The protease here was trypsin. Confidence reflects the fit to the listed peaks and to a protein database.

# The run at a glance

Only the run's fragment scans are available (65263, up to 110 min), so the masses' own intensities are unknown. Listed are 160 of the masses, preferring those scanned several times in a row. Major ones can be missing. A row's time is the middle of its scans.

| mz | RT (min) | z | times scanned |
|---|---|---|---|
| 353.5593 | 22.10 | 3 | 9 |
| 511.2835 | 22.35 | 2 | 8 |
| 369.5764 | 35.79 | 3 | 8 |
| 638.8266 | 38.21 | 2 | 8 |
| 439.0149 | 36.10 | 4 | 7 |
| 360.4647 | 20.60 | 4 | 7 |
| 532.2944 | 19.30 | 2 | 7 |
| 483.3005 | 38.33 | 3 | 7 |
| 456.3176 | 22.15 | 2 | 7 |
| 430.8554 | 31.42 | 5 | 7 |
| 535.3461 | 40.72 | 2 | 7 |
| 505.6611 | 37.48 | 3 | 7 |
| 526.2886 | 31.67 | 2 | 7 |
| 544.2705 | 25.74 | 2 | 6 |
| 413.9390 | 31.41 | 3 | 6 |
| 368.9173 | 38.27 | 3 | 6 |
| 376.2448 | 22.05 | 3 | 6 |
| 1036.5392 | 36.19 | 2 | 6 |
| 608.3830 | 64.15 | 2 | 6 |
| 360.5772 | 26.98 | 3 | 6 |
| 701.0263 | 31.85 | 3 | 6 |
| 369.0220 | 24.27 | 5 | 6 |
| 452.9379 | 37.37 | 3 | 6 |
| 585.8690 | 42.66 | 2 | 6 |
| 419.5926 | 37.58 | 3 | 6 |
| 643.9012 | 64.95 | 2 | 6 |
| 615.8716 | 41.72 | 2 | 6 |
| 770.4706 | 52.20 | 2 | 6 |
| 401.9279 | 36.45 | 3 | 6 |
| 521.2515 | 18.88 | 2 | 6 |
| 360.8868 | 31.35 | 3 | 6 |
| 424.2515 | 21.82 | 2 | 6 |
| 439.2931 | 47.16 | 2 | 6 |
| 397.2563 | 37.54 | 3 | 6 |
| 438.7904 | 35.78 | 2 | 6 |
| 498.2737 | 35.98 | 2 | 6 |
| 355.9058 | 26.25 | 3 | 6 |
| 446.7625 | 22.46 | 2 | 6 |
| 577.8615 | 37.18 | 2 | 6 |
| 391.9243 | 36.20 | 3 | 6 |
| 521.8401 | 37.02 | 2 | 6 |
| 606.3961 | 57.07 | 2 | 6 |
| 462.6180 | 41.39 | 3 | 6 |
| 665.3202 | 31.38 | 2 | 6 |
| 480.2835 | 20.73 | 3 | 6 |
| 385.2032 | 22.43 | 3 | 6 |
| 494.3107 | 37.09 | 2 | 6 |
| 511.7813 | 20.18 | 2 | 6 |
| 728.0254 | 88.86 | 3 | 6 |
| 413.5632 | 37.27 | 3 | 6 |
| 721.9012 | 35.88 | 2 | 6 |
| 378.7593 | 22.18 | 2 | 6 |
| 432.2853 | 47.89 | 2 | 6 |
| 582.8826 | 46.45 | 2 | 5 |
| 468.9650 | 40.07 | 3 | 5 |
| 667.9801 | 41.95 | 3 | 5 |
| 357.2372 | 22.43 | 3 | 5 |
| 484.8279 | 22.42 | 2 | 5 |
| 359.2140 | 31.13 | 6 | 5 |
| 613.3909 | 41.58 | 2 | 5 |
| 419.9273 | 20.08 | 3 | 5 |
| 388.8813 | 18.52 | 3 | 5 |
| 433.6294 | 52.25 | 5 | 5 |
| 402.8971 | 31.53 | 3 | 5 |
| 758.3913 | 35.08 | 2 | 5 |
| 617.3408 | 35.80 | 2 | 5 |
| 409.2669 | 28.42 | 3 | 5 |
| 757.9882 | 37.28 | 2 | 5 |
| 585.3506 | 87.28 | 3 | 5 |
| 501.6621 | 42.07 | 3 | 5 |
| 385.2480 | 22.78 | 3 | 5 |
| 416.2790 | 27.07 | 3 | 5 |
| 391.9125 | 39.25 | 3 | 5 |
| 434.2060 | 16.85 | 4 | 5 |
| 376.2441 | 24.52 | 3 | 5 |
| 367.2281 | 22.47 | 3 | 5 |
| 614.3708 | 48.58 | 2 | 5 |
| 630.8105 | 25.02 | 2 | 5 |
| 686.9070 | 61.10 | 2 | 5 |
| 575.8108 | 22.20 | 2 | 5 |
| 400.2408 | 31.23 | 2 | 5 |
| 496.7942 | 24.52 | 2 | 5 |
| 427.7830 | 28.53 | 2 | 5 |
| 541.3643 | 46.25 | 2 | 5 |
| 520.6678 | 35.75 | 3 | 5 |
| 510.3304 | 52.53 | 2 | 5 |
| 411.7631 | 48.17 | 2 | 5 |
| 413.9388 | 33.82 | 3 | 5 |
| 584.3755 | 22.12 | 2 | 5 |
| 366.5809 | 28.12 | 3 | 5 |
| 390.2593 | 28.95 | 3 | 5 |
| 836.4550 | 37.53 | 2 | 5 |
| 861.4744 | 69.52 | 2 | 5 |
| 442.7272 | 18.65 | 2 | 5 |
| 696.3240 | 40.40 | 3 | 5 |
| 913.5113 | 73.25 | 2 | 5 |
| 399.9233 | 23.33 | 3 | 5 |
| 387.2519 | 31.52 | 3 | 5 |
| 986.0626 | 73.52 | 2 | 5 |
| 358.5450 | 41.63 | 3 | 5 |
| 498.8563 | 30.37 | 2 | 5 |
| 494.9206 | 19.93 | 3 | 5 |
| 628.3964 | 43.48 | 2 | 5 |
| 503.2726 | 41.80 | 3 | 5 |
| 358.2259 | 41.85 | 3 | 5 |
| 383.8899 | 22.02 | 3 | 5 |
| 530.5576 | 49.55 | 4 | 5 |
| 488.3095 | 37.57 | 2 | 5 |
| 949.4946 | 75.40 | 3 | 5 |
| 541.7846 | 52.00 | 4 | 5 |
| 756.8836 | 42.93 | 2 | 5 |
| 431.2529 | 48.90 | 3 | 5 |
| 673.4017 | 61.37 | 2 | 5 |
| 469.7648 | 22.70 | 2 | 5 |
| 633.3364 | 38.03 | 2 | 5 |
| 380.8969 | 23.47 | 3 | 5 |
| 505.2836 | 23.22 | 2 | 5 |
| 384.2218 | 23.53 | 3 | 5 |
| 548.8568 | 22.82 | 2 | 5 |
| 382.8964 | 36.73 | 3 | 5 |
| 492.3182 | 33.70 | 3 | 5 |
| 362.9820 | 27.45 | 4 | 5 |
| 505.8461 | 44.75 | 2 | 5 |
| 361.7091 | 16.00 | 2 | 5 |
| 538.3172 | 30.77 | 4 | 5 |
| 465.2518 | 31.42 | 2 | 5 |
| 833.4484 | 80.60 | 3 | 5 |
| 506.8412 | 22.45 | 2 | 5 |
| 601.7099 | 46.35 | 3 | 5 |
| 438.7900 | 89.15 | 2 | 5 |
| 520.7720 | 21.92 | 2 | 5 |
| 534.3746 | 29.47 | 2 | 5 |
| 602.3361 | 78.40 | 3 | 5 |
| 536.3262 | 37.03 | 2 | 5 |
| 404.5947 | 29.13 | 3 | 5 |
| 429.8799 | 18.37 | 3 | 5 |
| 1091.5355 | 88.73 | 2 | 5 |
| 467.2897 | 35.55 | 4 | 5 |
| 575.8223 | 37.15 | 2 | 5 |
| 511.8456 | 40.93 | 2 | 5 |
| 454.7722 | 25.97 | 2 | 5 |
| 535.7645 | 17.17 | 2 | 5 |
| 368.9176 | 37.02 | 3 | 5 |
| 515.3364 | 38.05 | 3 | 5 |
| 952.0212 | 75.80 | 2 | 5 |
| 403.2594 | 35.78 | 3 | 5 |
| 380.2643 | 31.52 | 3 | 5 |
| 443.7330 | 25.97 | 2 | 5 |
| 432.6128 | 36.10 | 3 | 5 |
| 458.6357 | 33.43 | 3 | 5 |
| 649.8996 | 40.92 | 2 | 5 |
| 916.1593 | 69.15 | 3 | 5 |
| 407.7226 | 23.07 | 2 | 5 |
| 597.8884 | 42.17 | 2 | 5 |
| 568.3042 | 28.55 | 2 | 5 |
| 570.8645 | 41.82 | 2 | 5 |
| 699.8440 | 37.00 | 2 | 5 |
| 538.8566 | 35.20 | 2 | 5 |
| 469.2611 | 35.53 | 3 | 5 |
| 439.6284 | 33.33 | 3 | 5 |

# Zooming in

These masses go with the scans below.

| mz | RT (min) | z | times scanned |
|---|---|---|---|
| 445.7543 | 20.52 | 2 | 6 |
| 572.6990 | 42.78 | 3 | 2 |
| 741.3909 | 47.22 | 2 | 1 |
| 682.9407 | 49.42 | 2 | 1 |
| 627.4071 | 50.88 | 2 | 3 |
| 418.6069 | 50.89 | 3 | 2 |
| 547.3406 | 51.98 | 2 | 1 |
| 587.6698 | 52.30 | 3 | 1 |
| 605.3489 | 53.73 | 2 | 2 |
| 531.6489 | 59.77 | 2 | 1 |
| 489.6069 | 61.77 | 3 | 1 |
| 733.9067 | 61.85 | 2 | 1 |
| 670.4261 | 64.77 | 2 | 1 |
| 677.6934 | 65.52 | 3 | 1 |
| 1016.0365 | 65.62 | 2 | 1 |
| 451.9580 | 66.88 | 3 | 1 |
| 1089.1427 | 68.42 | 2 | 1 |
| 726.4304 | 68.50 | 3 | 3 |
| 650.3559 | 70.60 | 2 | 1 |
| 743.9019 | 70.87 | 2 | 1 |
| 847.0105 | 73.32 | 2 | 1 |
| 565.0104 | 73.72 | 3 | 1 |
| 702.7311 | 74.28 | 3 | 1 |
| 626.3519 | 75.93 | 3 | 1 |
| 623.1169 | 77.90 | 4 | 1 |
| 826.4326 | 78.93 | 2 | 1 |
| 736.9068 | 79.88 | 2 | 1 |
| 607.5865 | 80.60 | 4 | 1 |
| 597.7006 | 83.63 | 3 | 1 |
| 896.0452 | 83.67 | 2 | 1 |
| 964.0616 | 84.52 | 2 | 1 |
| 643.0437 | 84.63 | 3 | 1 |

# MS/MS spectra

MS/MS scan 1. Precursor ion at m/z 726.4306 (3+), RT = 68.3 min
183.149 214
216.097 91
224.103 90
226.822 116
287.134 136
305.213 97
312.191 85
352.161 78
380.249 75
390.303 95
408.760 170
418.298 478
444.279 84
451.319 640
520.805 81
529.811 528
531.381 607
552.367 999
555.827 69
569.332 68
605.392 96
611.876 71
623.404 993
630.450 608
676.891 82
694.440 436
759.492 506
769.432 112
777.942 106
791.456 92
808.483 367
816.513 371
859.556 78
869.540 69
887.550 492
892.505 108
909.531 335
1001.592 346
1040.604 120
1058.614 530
Rank 1: (+304.21)-IIVEGANGPITNAATK(+304.21)
Probability correct: 0.99
Peak annotations: 216.097 int. TN, 287.134 int. TNA, 305.213 intact tag, 312.191 int. PIT, 390.303 a1, 418.298 b1, 451.319 y1, 531.381 b2, 552.367 y2, 605.392 y3-H2O, 623.404 y3, 630.450 b3, 694.440 y4, 759.492 b4, 791.456 y5-NH3, 808.483 y5, 816.513 b5, 859.556 a6, 869.540 b6-H2O, 887.550 b6, 892.505 y6-NH3, 909.531 y6, 1001.592 b7, 1040.604 b8-H2O, 1058.614 b8

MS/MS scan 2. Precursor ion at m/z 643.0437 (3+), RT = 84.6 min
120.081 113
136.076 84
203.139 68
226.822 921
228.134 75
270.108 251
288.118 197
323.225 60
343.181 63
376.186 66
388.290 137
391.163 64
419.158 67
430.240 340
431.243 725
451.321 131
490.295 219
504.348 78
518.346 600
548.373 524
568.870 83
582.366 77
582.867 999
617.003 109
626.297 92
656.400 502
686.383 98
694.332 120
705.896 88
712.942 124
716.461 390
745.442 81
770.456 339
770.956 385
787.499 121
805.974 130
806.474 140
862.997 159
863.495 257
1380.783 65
Rank 1: (+304.21)-GQLK(+304.21)EFLDANLA
Probability correct: 0.99
Peak annotations: 120.081 imm F, 203.139 y2, 376.186 int. FLD, 490.295 b2, 518.346 b4 2+, 582.867 b5 2+, 656.400 b6 2+, 712.942 b7 2+, 770.456 b8 2+, 770.956 b8 2+ M+1, 805.974 b9 2+, 806.474 b9 2+ M+1, 862.997 b10 2+, 863.495 b10 2+ M+1

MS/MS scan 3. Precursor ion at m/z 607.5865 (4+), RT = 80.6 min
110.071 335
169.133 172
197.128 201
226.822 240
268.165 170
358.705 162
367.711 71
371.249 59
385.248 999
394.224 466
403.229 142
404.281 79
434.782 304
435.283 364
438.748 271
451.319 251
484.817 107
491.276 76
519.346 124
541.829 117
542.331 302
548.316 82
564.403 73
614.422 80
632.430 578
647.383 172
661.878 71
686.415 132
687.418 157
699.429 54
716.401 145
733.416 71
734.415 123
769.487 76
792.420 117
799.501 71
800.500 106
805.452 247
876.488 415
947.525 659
Rank 1: (+304.21)-VSWDEALDLIHQQHK(+304.21)
Probability correct: 0.90
Peak annotations: 110.071 imm H, 404.281 b1, 451.319 y1, 491.276 y5 2+, 661.878 y8 2+, 792.420 b4

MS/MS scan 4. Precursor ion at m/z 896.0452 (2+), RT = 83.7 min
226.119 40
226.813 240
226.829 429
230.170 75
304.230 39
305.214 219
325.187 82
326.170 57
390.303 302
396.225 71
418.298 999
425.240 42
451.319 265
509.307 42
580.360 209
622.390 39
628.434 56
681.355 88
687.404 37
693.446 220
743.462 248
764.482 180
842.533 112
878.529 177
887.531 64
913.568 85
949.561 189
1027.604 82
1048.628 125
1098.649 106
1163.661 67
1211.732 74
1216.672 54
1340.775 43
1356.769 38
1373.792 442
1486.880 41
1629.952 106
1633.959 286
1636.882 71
Rank 1: (+304.21)-LPLDVANAIEK(+304.21)
Probability correct: 0.99
Peak annotations: 305.214 intact tag, 326.170 int. PLD, 390.303 a1, 418.298 b1, 425.240 int. PLDV, 451.319 y1, 580.360 y2, 628.434 b3, 687.404 y10 2+, 693.446 y3, 743.462 b4, 764.482 y4, 842.533 b5, 878.529 y5, 887.531 prec-NH3 2+, 913.568 b6, 949.561 y6, 1027.604 b7, 1048.628 y7, 1098.649 b8, 1163.661 y8, 1211.732 b9, 1340.775 b10, 1356.769 y10-NH3, 1373.792 y10

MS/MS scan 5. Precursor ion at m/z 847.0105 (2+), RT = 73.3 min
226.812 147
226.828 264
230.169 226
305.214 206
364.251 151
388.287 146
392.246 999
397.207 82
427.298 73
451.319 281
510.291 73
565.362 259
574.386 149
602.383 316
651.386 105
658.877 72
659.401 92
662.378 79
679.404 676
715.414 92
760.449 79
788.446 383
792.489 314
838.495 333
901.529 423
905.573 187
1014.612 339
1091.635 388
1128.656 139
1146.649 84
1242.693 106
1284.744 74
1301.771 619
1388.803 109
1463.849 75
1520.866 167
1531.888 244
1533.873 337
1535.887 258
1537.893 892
Rank 1: (+304.21)-SPIGELINNK(+304.21)
Probability correct: 0.99
Peak annotations: 305.214 intact tag, 364.251 a1, 392.246 b1, 397.207 int. PIGE, 451.319 y1, 510.291 int. PIGEL, 565.362 y2, 574.386 a3, 602.383 b3, 651.386 y9 2+, 659.401 b4, 662.378 y3-NH3, 679.404 y3, 760.449 a5, 788.446 b5, 792.489 y4, 838.495 prec-NH3 2+, 901.529 b6, 905.573 y5, 1014.612 b7, 1091.635 y7, 1128.656 b8, 1242.693 b9, 1284.744 y9-NH3, 1301.771 y9

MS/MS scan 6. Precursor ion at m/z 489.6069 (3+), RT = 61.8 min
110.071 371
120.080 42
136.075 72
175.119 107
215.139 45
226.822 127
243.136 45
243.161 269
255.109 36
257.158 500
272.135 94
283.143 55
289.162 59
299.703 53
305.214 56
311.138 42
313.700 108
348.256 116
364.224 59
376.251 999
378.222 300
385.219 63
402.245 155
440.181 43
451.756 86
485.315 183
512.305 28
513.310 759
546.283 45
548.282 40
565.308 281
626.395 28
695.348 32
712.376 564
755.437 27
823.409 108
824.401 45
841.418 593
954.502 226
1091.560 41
Rank 1: (+304.21)-AHLEFYLNR
Probability correct: 0.99
Peak annotations: 110.071 imm H, 120.080 imm F, 136.075 imm Y, 175.119 y1, 215.139 int. LE-CO, 243.136 int. LE, 257.158 b2 2+, 272.135 y2-NH3, 283.143 int. FY-CO, 289.162 y2, 305.214 intact tag, 311.138 int. FY, 313.700 b3 2+, 348.256 a1, 376.251 b1, 378.222 b4 2+, 385.219 y3-NH3, 402.245 y3, 440.181 int. EFY, 451.756 b5 2+, 485.315 a2, 513.310 b2, 546.283 y8 2+, 548.282 y4-NH3, 565.308 y4, 626.395 b3, 695.348 y5-NH3, 712.376 y5, 755.437 b4, 823.409 y6-H2O, 841.418 y6, 954.502 y7, 1091.560 y8

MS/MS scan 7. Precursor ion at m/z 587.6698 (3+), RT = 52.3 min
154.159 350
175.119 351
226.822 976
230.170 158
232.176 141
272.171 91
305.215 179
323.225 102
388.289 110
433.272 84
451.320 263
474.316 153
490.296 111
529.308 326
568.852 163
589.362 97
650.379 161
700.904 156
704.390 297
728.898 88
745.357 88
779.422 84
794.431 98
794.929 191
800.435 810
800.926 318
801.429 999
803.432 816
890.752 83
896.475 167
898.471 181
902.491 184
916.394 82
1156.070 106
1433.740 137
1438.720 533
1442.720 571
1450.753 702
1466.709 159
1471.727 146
Rank 1: (+304.21)-GQVDK(+304.21)YTWR
Probability correct: 0.98
Peak annotations: 175.119 y1, 305.215 intact tag, 490.296 b2, 529.308 y5 2+, 568.852 b5 2+, 589.362 b3, 650.379 b6 2+, 700.904 b7 2+, 704.390 b4

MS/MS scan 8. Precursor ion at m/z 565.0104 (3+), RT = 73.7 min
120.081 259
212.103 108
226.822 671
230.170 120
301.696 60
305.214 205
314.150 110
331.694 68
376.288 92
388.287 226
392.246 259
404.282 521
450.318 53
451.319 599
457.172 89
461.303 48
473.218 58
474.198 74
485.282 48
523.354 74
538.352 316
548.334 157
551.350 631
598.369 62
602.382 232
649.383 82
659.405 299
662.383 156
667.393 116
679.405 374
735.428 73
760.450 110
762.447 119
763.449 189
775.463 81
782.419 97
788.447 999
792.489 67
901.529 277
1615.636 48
Same neutral mass as scan 5, at another charge and at about the same time. Shared peaks include that scan's b1, b3, b4, b5, b6, y1, y3 and y4.
Rank 1: (+304.21)-SPIGELINNK(+304.21)
Probability correct: 0.99
Peak annotations: 305.214 intact tag, 331.694 y3-NH3 2+, 392.246 b1, 451.319 y1, 461.303 a2, 548.334 y2-NH3, 602.382 b3, 659.405 b4, 662.383 y3-NH3, 679.405 y3, 760.450 a5, 775.463 y4-NH3, 788.447 b5, 792.489 y4, 901.529 b6

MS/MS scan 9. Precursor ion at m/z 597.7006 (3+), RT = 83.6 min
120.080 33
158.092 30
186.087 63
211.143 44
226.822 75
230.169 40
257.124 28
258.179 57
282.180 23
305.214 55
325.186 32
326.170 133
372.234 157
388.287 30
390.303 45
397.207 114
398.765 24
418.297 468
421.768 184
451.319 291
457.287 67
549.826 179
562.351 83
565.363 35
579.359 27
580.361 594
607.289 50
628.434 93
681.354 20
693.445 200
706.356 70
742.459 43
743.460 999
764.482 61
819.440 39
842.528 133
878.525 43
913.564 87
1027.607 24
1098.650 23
The same neutral mass as scan 4, at another charge and at about the same time. Shared peaks include that scan's b6, b7, b8, y1, y2, y3, y4 and y5.
Rank 1: (+304.21)-LPLDVANAIEK(+304.21)
Probability correct: 0.99
Peak annotations: 158.092 int. AN-CO, 186.087 int. AN, 211.143 int. PL, 257.124 int. ANA, 305.214 intact tag, 326.170 int. PLD, 390.303 a1, 418.297 b1, 451.319 y1, 562.351 y2-H2O, 580.361 y2, 628.434 b3, 693.445 y3, 743.460 b4, 764.482 y4, 842.528 b5, 878.525 y5, 913.564 b6, 1027.607 b7, 1098.650 b8

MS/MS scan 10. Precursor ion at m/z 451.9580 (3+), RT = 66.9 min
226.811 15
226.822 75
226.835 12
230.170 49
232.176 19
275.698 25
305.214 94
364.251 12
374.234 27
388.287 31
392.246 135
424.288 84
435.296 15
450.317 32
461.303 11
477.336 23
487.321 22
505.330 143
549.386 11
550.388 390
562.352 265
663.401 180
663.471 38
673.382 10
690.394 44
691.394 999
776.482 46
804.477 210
Rank 1: (+304.21)-SLGELVK(+304.21)
Probability correct: 0.95
Peak annotations: 275.698 y2 2+, 305.214 intact tag, 364.251 a1, 392.246 b1, 477.336 a2, 487.321 b2-H2O, 505.330 b2, 550.388 y2, 562.352 b3, 663.401 a4, 663.471 y3, 673.382 b4-H2O, 691.394 b4, 776.482 a5, 804.477 b5

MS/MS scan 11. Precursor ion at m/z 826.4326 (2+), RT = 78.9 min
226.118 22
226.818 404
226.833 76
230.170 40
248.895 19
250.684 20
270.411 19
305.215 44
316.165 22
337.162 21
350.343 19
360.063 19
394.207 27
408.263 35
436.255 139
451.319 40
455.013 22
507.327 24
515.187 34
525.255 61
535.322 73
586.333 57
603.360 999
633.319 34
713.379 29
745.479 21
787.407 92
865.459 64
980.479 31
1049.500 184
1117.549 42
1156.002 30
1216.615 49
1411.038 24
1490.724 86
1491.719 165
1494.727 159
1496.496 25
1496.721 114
Rank 1: (+304.21)-MVHDFDPFALR
Probability correct: 0.99
Peak annotations: 305.215 intact tag, 316.165 int. PFA, 408.263 a1, 436.255 b1, 507.327 a2, 515.187 int. HDFD, 525.255 b6 2+, 535.322 b2, 586.333 y5-NH3, 603.360 y5, 787.407 b4, 865.459 y7, 980.479 y8, 1049.500 b6, 1117.549 y9, 1216.615 y10

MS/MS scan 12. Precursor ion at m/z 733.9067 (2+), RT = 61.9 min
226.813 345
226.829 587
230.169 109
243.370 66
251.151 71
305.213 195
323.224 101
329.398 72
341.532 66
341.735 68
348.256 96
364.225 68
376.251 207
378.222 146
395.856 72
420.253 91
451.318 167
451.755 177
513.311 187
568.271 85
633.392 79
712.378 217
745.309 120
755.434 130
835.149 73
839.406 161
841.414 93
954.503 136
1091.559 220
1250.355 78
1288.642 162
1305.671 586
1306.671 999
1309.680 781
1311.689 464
Same neutral mass as scan 6, at another charge and at about the same time. Recurring here: scan 6's b2, b4, b4 2+, b5 2+, y5, y6, y7 and y8.
Rank 1: (+304.21)-AHLEFYLNR
Probability correct: 0.99
Peak annotations: 305.213 intact tag, 348.256 a1, 376.251 b1, 378.222 b4 2+, 451.755 b5 2+, 513.311 b2, 712.378 y5, 755.434 b4, 841.414 y6, 954.503 y7, 1091.559 y8

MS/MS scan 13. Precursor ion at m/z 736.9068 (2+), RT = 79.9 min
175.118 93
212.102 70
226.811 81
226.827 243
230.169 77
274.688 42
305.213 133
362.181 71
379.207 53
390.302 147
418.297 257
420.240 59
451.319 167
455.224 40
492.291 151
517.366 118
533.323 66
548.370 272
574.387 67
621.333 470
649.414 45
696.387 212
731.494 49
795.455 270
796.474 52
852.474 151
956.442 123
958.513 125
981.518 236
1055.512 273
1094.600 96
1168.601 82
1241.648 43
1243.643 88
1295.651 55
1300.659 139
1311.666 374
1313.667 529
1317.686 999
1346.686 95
Rank 1: (+304.21)-IVGYDEIFGR
Probability correct: 0.99
Peak annotations: 175.118 y1, 305.213 intact tag, 362.181 y3-NH3, 379.207 y3, 390.302 a1, 418.297 b1, 492.291 y4, 517.366 b2, 574.387 b3, 621.333 y5, 852.474 b5, 956.442 y8, 981.518 b6, 1055.512 y9, 1094.600 b7

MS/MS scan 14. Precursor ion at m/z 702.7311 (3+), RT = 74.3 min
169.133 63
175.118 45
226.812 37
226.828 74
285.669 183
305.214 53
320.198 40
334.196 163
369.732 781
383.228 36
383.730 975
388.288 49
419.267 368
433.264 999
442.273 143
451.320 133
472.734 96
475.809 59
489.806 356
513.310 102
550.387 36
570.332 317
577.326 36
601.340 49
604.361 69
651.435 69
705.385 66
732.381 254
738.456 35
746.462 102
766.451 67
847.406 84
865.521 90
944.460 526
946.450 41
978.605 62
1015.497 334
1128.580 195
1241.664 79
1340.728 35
Rank 1: (+304.21)-HAGPVVLIAPDMQNALR
Probability correct: 0.99
Peak annotations: 175.118 y1, 285.669 b3 2+, 305.214 intact tag, 334.196 b4 2+, 383.730 b5 2+, 433.264 b6 2+, 442.273 b1, 472.734 y8 2+, 489.806 b7 2+, 513.310 b2, 570.332 b3, 601.340 y5, 732.381 y6, 738.456 a5, 766.451 b5, 847.406 y7, 865.521 b6, 944.460 y8, 978.605 b7, 1015.497 y9, 1128.580 y10, 1241.664 y11, 1340.728 y12

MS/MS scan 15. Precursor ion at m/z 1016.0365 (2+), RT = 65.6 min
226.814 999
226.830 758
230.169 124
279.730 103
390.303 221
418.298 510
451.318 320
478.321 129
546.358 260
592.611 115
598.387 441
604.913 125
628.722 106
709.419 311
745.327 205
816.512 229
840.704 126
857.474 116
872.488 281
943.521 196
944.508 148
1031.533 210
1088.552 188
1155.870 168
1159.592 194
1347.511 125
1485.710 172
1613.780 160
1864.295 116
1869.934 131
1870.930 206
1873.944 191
Rank 1: (+304.21)-LQYYAGSSGSDFK(+304.21)
Probability correct: 0.99
Peak annotations: 390.303 a1, 418.298 b1, 451.318 y1, 546.358 b2, 598.387 y2, 709.419 b3, 857.474 y5, 872.488 b4, 943.521 b5, 944.508 y6, 1031.533 y7, 1088.552 y8, 1159.592 y9, 1485.710 y11, 1613.780 y12

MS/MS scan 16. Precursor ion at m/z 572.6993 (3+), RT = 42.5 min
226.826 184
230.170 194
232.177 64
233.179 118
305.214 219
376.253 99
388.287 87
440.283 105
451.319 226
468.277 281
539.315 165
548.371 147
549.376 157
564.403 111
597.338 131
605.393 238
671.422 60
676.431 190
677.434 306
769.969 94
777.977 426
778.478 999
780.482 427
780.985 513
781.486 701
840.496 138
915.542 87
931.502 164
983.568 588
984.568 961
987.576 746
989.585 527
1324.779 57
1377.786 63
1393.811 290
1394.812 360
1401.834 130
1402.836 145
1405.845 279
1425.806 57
Rank 1: (+304.21)-AK(+304.21)QSELK(+304.21)
Probability correct: 0.80
Competing matches: (+304.21)-AAK(+304.21)GDTIK(+304.21) [0.10]
More than one peptide fits the precursor and some of the fragments.
Peak annotations for the first candidate: 305.214 intact tag, 376.253 b1, 451.319 y1, 564.403 y2, 676.431 y3-NH3, 780.482 y4

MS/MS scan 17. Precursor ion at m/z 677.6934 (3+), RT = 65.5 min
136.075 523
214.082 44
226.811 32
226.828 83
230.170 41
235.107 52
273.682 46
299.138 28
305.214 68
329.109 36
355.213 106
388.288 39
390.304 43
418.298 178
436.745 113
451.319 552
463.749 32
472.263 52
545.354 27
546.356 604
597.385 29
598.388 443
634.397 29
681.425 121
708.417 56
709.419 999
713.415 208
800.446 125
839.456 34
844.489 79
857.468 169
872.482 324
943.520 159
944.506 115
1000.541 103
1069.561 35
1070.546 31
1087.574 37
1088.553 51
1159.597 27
The same neutral mass as scan 15, at another charge and at about the same time. The peaks in common include scan 15's b4, b5, y1, y2, y5, y6, y8 and y9.
Rank 1: (+304.21)-LQYYAGSSGSDFK(+304.21)
Probability correct: 0.99
Peak annotations: 136.075 imm Y, 235.107 int. YA, 305.214 intact tag, 390.304 a1, 418.298 b1, 451.319 y1, 463.749 y6-H2O 2+, 546.356 b2, 598.388 y2, 681.425 a3, 709.419 b3, 713.415 y3, 800.446 y4, 839.456 y5-H2O, 844.489 a4, 857.468 y5, 872.482 b4, 943.520 b5, 944.506 y6, 1000.541 b6, 1069.561 b7-H2O, 1070.546 b7-NH3, 1087.574 b7, 1088.553 y8, 1159.597 y9

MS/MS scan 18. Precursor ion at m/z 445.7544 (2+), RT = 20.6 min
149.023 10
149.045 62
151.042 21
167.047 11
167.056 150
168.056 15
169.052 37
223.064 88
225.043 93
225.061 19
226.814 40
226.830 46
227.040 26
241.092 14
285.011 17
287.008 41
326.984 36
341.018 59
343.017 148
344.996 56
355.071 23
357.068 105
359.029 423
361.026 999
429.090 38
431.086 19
Rank 1: unknown

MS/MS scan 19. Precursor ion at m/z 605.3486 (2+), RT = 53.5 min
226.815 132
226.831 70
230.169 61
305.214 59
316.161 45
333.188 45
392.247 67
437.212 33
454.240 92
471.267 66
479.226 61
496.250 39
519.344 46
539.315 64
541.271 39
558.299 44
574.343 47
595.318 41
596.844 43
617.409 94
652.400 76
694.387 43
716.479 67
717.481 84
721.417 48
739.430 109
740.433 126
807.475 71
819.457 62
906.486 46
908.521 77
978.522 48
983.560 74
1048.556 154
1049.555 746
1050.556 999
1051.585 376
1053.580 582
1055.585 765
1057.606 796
Rank 1: (+304.21)-SFLSPAQR
Probability correct: 0.90
Peak annotations: 305.214 intact tag, 392.247 b1, 454.240 y4-NH3, 471.267 y4, 539.315 b2, 541.271 y5-NH3, 558.299 y5, 652.400 b3, 721.417 b4-H2O, 739.430 b4

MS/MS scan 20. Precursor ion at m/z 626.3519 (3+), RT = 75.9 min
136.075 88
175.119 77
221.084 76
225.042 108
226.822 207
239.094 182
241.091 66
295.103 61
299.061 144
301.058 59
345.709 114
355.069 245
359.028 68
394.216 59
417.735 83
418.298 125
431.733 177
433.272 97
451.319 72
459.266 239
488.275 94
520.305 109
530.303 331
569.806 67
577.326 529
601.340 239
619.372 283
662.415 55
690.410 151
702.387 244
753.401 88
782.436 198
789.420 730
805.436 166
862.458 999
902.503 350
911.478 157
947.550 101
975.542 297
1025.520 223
Rank 1: (+304.21)-GASGIDGLLSTAAGVQR
Probability correct: 0.50
Competing matches: (+304.21)-GASGIDGLISTAAGVQR [0.50]
These differ only by I and L, which have the same mass.
Peak annotations for the first candidate: 175.119 y1, 433.272 b2, 459.266 y4, 520.305 b3, 530.303 y5, 577.326 b4, 601.340 y6, 662.415 a5, 690.410 b5, 702.387 y7, 789.420 y8, 805.436 b6, 862.458 b7, 902.503 y9, 947.550 a8, 975.542 b8

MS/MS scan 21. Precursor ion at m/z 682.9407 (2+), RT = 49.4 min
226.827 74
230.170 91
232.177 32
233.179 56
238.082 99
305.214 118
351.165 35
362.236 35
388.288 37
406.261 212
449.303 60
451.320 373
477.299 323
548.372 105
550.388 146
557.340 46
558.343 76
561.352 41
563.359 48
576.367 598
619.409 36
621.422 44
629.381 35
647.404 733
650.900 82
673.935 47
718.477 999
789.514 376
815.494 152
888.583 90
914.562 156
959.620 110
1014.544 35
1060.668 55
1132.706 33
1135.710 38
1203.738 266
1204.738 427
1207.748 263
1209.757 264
Rank 1: (+304.21)-TAVAPAVK(+304.21)
Probability correct: 0.99
Peak annotations: 305.214 intact tag, 406.261 b1, 449.303 a2, 451.320 y1, 477.299 b2, 548.372 a3, 550.388 y2, 576.367 b3, 619.409 a4, 621.422 y3, 647.404 b4, 673.935 prec-H2O 2+, 718.477 y4, 789.514 y5, 815.494 b6, 888.583 y6, 914.562 b7, 959.620 y7

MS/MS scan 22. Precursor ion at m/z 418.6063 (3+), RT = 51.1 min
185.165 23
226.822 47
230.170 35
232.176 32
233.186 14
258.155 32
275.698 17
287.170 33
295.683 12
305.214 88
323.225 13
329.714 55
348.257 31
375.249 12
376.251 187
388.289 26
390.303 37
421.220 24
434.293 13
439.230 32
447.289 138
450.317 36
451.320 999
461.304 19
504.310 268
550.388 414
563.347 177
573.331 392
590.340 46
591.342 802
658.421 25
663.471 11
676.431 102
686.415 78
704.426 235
Rank 1: (+304.21)-AAGSLVK(+304.21)
Probability correct: 0.99
Peak annotations: 275.698 y2 2+, 305.214 intact tag, 348.257 a1, 376.251 b1, 434.293 y1-NH3, 447.289 b2, 451.320 y1, 504.310 b3, 550.388 y2, 563.347 a4, 573.331 b4-H2O, 591.342 b4, 663.471 y3, 676.431 a5, 686.415 b5-H2O, 704.426 b5

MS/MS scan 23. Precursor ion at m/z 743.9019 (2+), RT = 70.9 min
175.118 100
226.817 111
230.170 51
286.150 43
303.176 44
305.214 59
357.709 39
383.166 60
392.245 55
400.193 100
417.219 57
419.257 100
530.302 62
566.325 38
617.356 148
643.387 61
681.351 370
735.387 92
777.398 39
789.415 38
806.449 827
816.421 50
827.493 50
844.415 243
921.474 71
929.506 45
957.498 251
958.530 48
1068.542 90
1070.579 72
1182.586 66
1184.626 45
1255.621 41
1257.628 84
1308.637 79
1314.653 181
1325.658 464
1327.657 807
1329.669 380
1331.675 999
Rank 1: (+304.21)-NFDYLLNQR
Probability correct: 0.99
Peak annotations: 175.118 y1, 286.150 y2-NH3, 303.176 y2, 305.214 intact tag, 400.193 y3-NH3, 417.219 y3, 419.257 b1, 530.302 y4, 566.325 b2, 643.387 y5, 681.351 b3, 735.387 prec-NH3 2+, 806.449 y6, 816.421 a4, 844.415 b4, 921.474 y7, 929.506 a5, 957.498 b5, 1068.542 y8, 1070.579 b6, 1184.626 b7

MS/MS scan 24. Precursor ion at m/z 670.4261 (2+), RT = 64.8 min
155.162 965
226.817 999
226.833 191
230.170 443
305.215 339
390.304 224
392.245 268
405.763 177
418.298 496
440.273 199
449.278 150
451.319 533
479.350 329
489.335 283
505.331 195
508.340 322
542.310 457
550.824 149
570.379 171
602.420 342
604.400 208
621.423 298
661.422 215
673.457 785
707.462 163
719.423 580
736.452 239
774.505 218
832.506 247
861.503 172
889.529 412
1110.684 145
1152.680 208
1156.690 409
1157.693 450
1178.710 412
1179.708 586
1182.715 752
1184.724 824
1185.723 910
Rank 1: (+304.21)-SLVDIGK(+304.21)
Probability correct: 0.99
Peak annotations: 305.215 intact tag, 392.245 b1, 451.319 y1, 505.331 b2, 508.340 y2, 604.400 b3, 621.423 y3, 661.422 prec-H2O 2+, 719.423 b4, 736.452 y4, 832.506 b5, 889.529 b6

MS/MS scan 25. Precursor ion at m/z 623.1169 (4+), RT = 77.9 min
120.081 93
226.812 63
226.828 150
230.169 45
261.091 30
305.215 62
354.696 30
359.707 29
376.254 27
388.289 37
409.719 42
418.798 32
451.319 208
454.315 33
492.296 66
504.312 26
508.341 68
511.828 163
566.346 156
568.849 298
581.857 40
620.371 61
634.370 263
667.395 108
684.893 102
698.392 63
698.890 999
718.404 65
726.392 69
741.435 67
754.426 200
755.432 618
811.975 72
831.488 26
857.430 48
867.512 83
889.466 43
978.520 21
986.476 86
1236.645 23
Rank 1: (+304.21)-K(+304.21)VADNMELILSTDK(+304.21)
Probability correct: 0.99
Peak annotations: 261.091 int. ME, 305.215 intact tag, 418.798 b2 2+, 451.319 y1, 454.315 b3 2+, 511.828 b4 2+, 566.346 y2, 568.849 b5 2+, 634.370 b6 2+, 667.395 y3, 698.890 b7 2+, 754.426 y4, 755.432 b8 2+, 811.975 b9 2+, 867.512 y5

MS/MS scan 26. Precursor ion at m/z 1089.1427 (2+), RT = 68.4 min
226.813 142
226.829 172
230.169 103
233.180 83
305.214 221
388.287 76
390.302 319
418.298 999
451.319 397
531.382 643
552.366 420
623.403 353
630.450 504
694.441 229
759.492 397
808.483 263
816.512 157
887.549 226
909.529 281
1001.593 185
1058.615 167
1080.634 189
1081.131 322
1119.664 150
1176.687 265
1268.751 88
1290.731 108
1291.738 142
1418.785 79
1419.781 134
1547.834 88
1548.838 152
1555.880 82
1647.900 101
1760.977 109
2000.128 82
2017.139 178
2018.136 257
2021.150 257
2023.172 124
Same neutral mass as scan 1, in a different charge state and at about the same time. Recurring here: scan 1's b7, b8, y1, y2, y3, y4, y5 and y6.
Rank 1: (+304.21)-IIVEGANGPITNAATK(+304.21)
Probability correct: 0.99
Peak annotations: 305.214 intact tag, 390.302 a1, 418.298 b1, 451.319 y1, 531.382 b2, 552.366 y2, 623.403 y3, 630.450 b3, 694.441 y4, 759.492 b4, 808.483 y5, 816.512 b5, 887.549 b6, 909.529 y6, 1001.593 b7, 1058.615 b8, 1080.634 prec-NH3 2+, 1081.131 prec-NH3 2+ M+1, 1119.664 y8, 1176.687 y9, 1268.751 b10, 1290.731 y10, 1291.738 y10 M+1, 1418.785 y12, 1419.781 y12 M+1, 1547.834 y13, 1548.838 y13 M+1

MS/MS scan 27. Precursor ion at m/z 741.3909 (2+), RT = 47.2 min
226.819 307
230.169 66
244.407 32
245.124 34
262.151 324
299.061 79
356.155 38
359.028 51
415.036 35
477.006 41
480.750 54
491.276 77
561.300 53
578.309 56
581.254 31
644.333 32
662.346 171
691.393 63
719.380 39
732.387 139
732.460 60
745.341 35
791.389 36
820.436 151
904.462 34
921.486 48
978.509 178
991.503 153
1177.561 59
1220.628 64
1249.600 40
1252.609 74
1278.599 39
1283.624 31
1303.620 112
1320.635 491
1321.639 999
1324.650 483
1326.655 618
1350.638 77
Rank 1: (+304.21)-GESLETGIESR
Probability correct: 0.99
Peak annotations: 245.124 y2-NH3, 262.151 y2, 491.276 b2, 561.300 y5, 578.309 b3, 644.333 y6-H2O, 662.346 y6, 691.393 b4, 732.387 prec-H2O 2+, 791.389 y7, 820.436 b5, 921.486 b6, 978.509 b7, 991.503 y9, 1220.628 b9

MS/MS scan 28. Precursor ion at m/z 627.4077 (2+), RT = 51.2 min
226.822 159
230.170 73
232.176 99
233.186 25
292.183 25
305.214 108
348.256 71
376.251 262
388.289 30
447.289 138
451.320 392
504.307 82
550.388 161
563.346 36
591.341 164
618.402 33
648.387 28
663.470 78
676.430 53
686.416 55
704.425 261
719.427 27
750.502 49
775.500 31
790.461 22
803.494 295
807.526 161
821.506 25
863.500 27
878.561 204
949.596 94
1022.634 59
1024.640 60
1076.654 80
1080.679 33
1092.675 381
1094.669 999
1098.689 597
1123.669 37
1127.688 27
The same neutral mass as scan 22, at another charge and at about the same time. Shared peaks include scan 22's b1, b2, b3, b4, b5, y1, y2 and y3.
Rank 1: (+304.21)-AAGSLVK(+304.21)
Probability correct: 0.99
Peak annotations: 305.214 intact tag, 348.256 a1, 376.251 b1, 447.289 b2, 451.320 y1, 504.307 b3, 550.388 y2, 563.346 a4, 591.341 b4, 618.402 prec-H2O 2+, 663.470 y3, 676.430 a5, 686.416 b5-H2O, 704.425 b5, 750.502 y4, 775.500 a6, 803.494 b6, 807.526 y5, 878.561 y6

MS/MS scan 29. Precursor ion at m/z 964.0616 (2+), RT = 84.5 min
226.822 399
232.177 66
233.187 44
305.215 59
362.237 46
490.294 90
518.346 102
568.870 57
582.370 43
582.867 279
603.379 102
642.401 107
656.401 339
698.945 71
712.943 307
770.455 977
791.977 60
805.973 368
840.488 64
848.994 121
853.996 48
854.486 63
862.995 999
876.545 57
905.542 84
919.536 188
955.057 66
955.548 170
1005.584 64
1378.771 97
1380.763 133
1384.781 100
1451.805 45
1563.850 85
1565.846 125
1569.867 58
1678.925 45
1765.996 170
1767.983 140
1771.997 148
Same neutral mass as scan 2, in a different charge state and at about the same time. Recurring here: that scan's b2, b6 2+, b7 2+, b8 2+, b9 2+ and b10 2+.
Rank 1: (+304.21)-GQLK(+304.21)EFLDANLA
Probability correct: 0.99
Peak annotations: 305.215 intact tag, 362.237 b1, 490.294 b2, 603.379 b3, 656.401 b6 2+, 712.943 b7 2+, 770.455 b8 2+, 805.973 b9 2+, 853.996 b10-H2O 2+, 854.486 b10-NH3 2+, 862.995 b10 2+, 919.536 b11 2+, 955.057 prec-H2O 2+, 955.548 prec-NH3 2+

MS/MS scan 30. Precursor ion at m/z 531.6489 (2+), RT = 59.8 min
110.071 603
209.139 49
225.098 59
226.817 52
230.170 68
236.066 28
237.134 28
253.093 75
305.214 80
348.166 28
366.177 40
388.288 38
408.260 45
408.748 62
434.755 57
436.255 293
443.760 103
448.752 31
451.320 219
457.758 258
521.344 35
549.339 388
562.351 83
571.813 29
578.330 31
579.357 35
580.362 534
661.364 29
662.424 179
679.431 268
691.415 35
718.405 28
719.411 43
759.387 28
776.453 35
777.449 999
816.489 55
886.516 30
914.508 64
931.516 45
Rank 1: unassigned
Seems to contain ions of: (+304.21)-MLIDHVEK(+304.21) (3+, m/z 531.65): 451.320 y1, 549.339 b2, 580.362 y2, 662.424 b3, 679.431 y3, 777.449 b4, 816.489 y4, 914.508 b5, 931.516 y5

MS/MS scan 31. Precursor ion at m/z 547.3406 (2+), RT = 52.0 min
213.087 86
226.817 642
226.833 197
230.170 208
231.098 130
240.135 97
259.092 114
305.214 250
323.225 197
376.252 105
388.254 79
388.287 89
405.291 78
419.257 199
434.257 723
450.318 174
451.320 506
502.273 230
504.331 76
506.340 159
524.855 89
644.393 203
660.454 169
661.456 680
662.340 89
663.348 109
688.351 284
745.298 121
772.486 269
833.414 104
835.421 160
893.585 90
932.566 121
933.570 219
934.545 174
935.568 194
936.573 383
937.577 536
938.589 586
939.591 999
Rank 1: no confident match

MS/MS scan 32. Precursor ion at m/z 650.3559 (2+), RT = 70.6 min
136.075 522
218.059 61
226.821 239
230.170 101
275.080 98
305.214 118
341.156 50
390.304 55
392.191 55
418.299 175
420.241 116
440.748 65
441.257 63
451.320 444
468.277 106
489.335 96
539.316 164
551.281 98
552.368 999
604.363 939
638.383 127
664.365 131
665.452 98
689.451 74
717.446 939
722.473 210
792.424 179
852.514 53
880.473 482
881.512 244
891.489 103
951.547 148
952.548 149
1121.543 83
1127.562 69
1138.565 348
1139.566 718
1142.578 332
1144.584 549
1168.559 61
Rank 1: (+304.21)-DMIQVFSR
Probability correct: 0.90
Peak annotations: 305.214 intact tag, 392.191 y3-NH3, 420.241 b1, 551.281 b2, 664.365 b3, 792.424 b4, 880.473 y7, 891.489 b5

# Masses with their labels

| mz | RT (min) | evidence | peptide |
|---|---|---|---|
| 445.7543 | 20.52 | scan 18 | unassigned |
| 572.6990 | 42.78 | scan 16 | (+304.21)-AK(+304.21)QSELK(+304.21) (uncertain) |
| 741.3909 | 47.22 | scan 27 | (+304.21)-GESLETGIESR |
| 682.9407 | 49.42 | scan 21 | (+304.21)-TAVAPAVK(+304.21) |
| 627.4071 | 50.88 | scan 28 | (+304.21)-AAGSLVK(+304.21) |
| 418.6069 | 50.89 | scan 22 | (+304.21)-AAGSLVK(+304.21) |
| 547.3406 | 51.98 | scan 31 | unassigned |
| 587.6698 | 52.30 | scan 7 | (+304.21)-GQVDK(+304.21)YTWR |
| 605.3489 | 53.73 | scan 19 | (+304.21)-SFLSPAQR |
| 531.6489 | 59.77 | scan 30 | unassigned |
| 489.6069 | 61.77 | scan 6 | (+304.21)-AHLEFYLNR |
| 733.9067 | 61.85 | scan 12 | (+304.21)-AHLEFYLNR |
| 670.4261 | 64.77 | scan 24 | (+304.21)-SLVDIGK(+304.21) |
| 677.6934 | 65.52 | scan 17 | (+304.21)-LQYYAGSSGSDFK(+304.21) |
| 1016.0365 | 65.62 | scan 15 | (+304.21)-LQYYAGSSGSDFK(+304.21) |
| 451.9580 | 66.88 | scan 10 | (+304.21)-SLGELVK(+304.21) |
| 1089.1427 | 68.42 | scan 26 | (+304.21)-IIVEGANGPITNAATK(+304.21) |
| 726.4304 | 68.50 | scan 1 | (+304.21)-IIVEGANGPITNAATK(+304.21) |
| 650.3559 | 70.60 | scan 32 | (+304.21)-DMIQVFSR |
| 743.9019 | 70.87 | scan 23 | (+304.21)-NFDYLLNQR |
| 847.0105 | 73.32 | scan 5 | (+304.21)-SPIGELINNK(+304.21) |
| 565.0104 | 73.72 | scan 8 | (+304.21)-SPIGELINNK(+304.21) |
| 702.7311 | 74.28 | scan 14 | (+304.21)-HAGPVVLIAPDMQNALR |
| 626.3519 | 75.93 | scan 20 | (+304.21)-GASGIDGLLSTAAGVQR (I or L uncertain) |
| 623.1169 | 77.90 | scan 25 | (+304.21)-K(+304.21)VADNMELILSTDK(+304.21) |
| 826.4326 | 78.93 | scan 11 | (+304.21)-MVHDFDPFALR |
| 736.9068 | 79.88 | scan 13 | (+304.21)-IVGYDEIFGR |
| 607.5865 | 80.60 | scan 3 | (+304.21)-VSWDEALDLIHQQHK(+304.21) |
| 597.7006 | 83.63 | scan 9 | (+304.21)-LPLDVANAIEK(+304.21) |
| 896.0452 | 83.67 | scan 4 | (+304.21)-LPLDVANAIEK(+304.21) |
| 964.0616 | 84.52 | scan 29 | (+304.21)-GQLK(+304.21)EFLDANLA |
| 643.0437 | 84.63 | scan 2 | (+304.21)-GQLK(+304.21)EFLDANLA |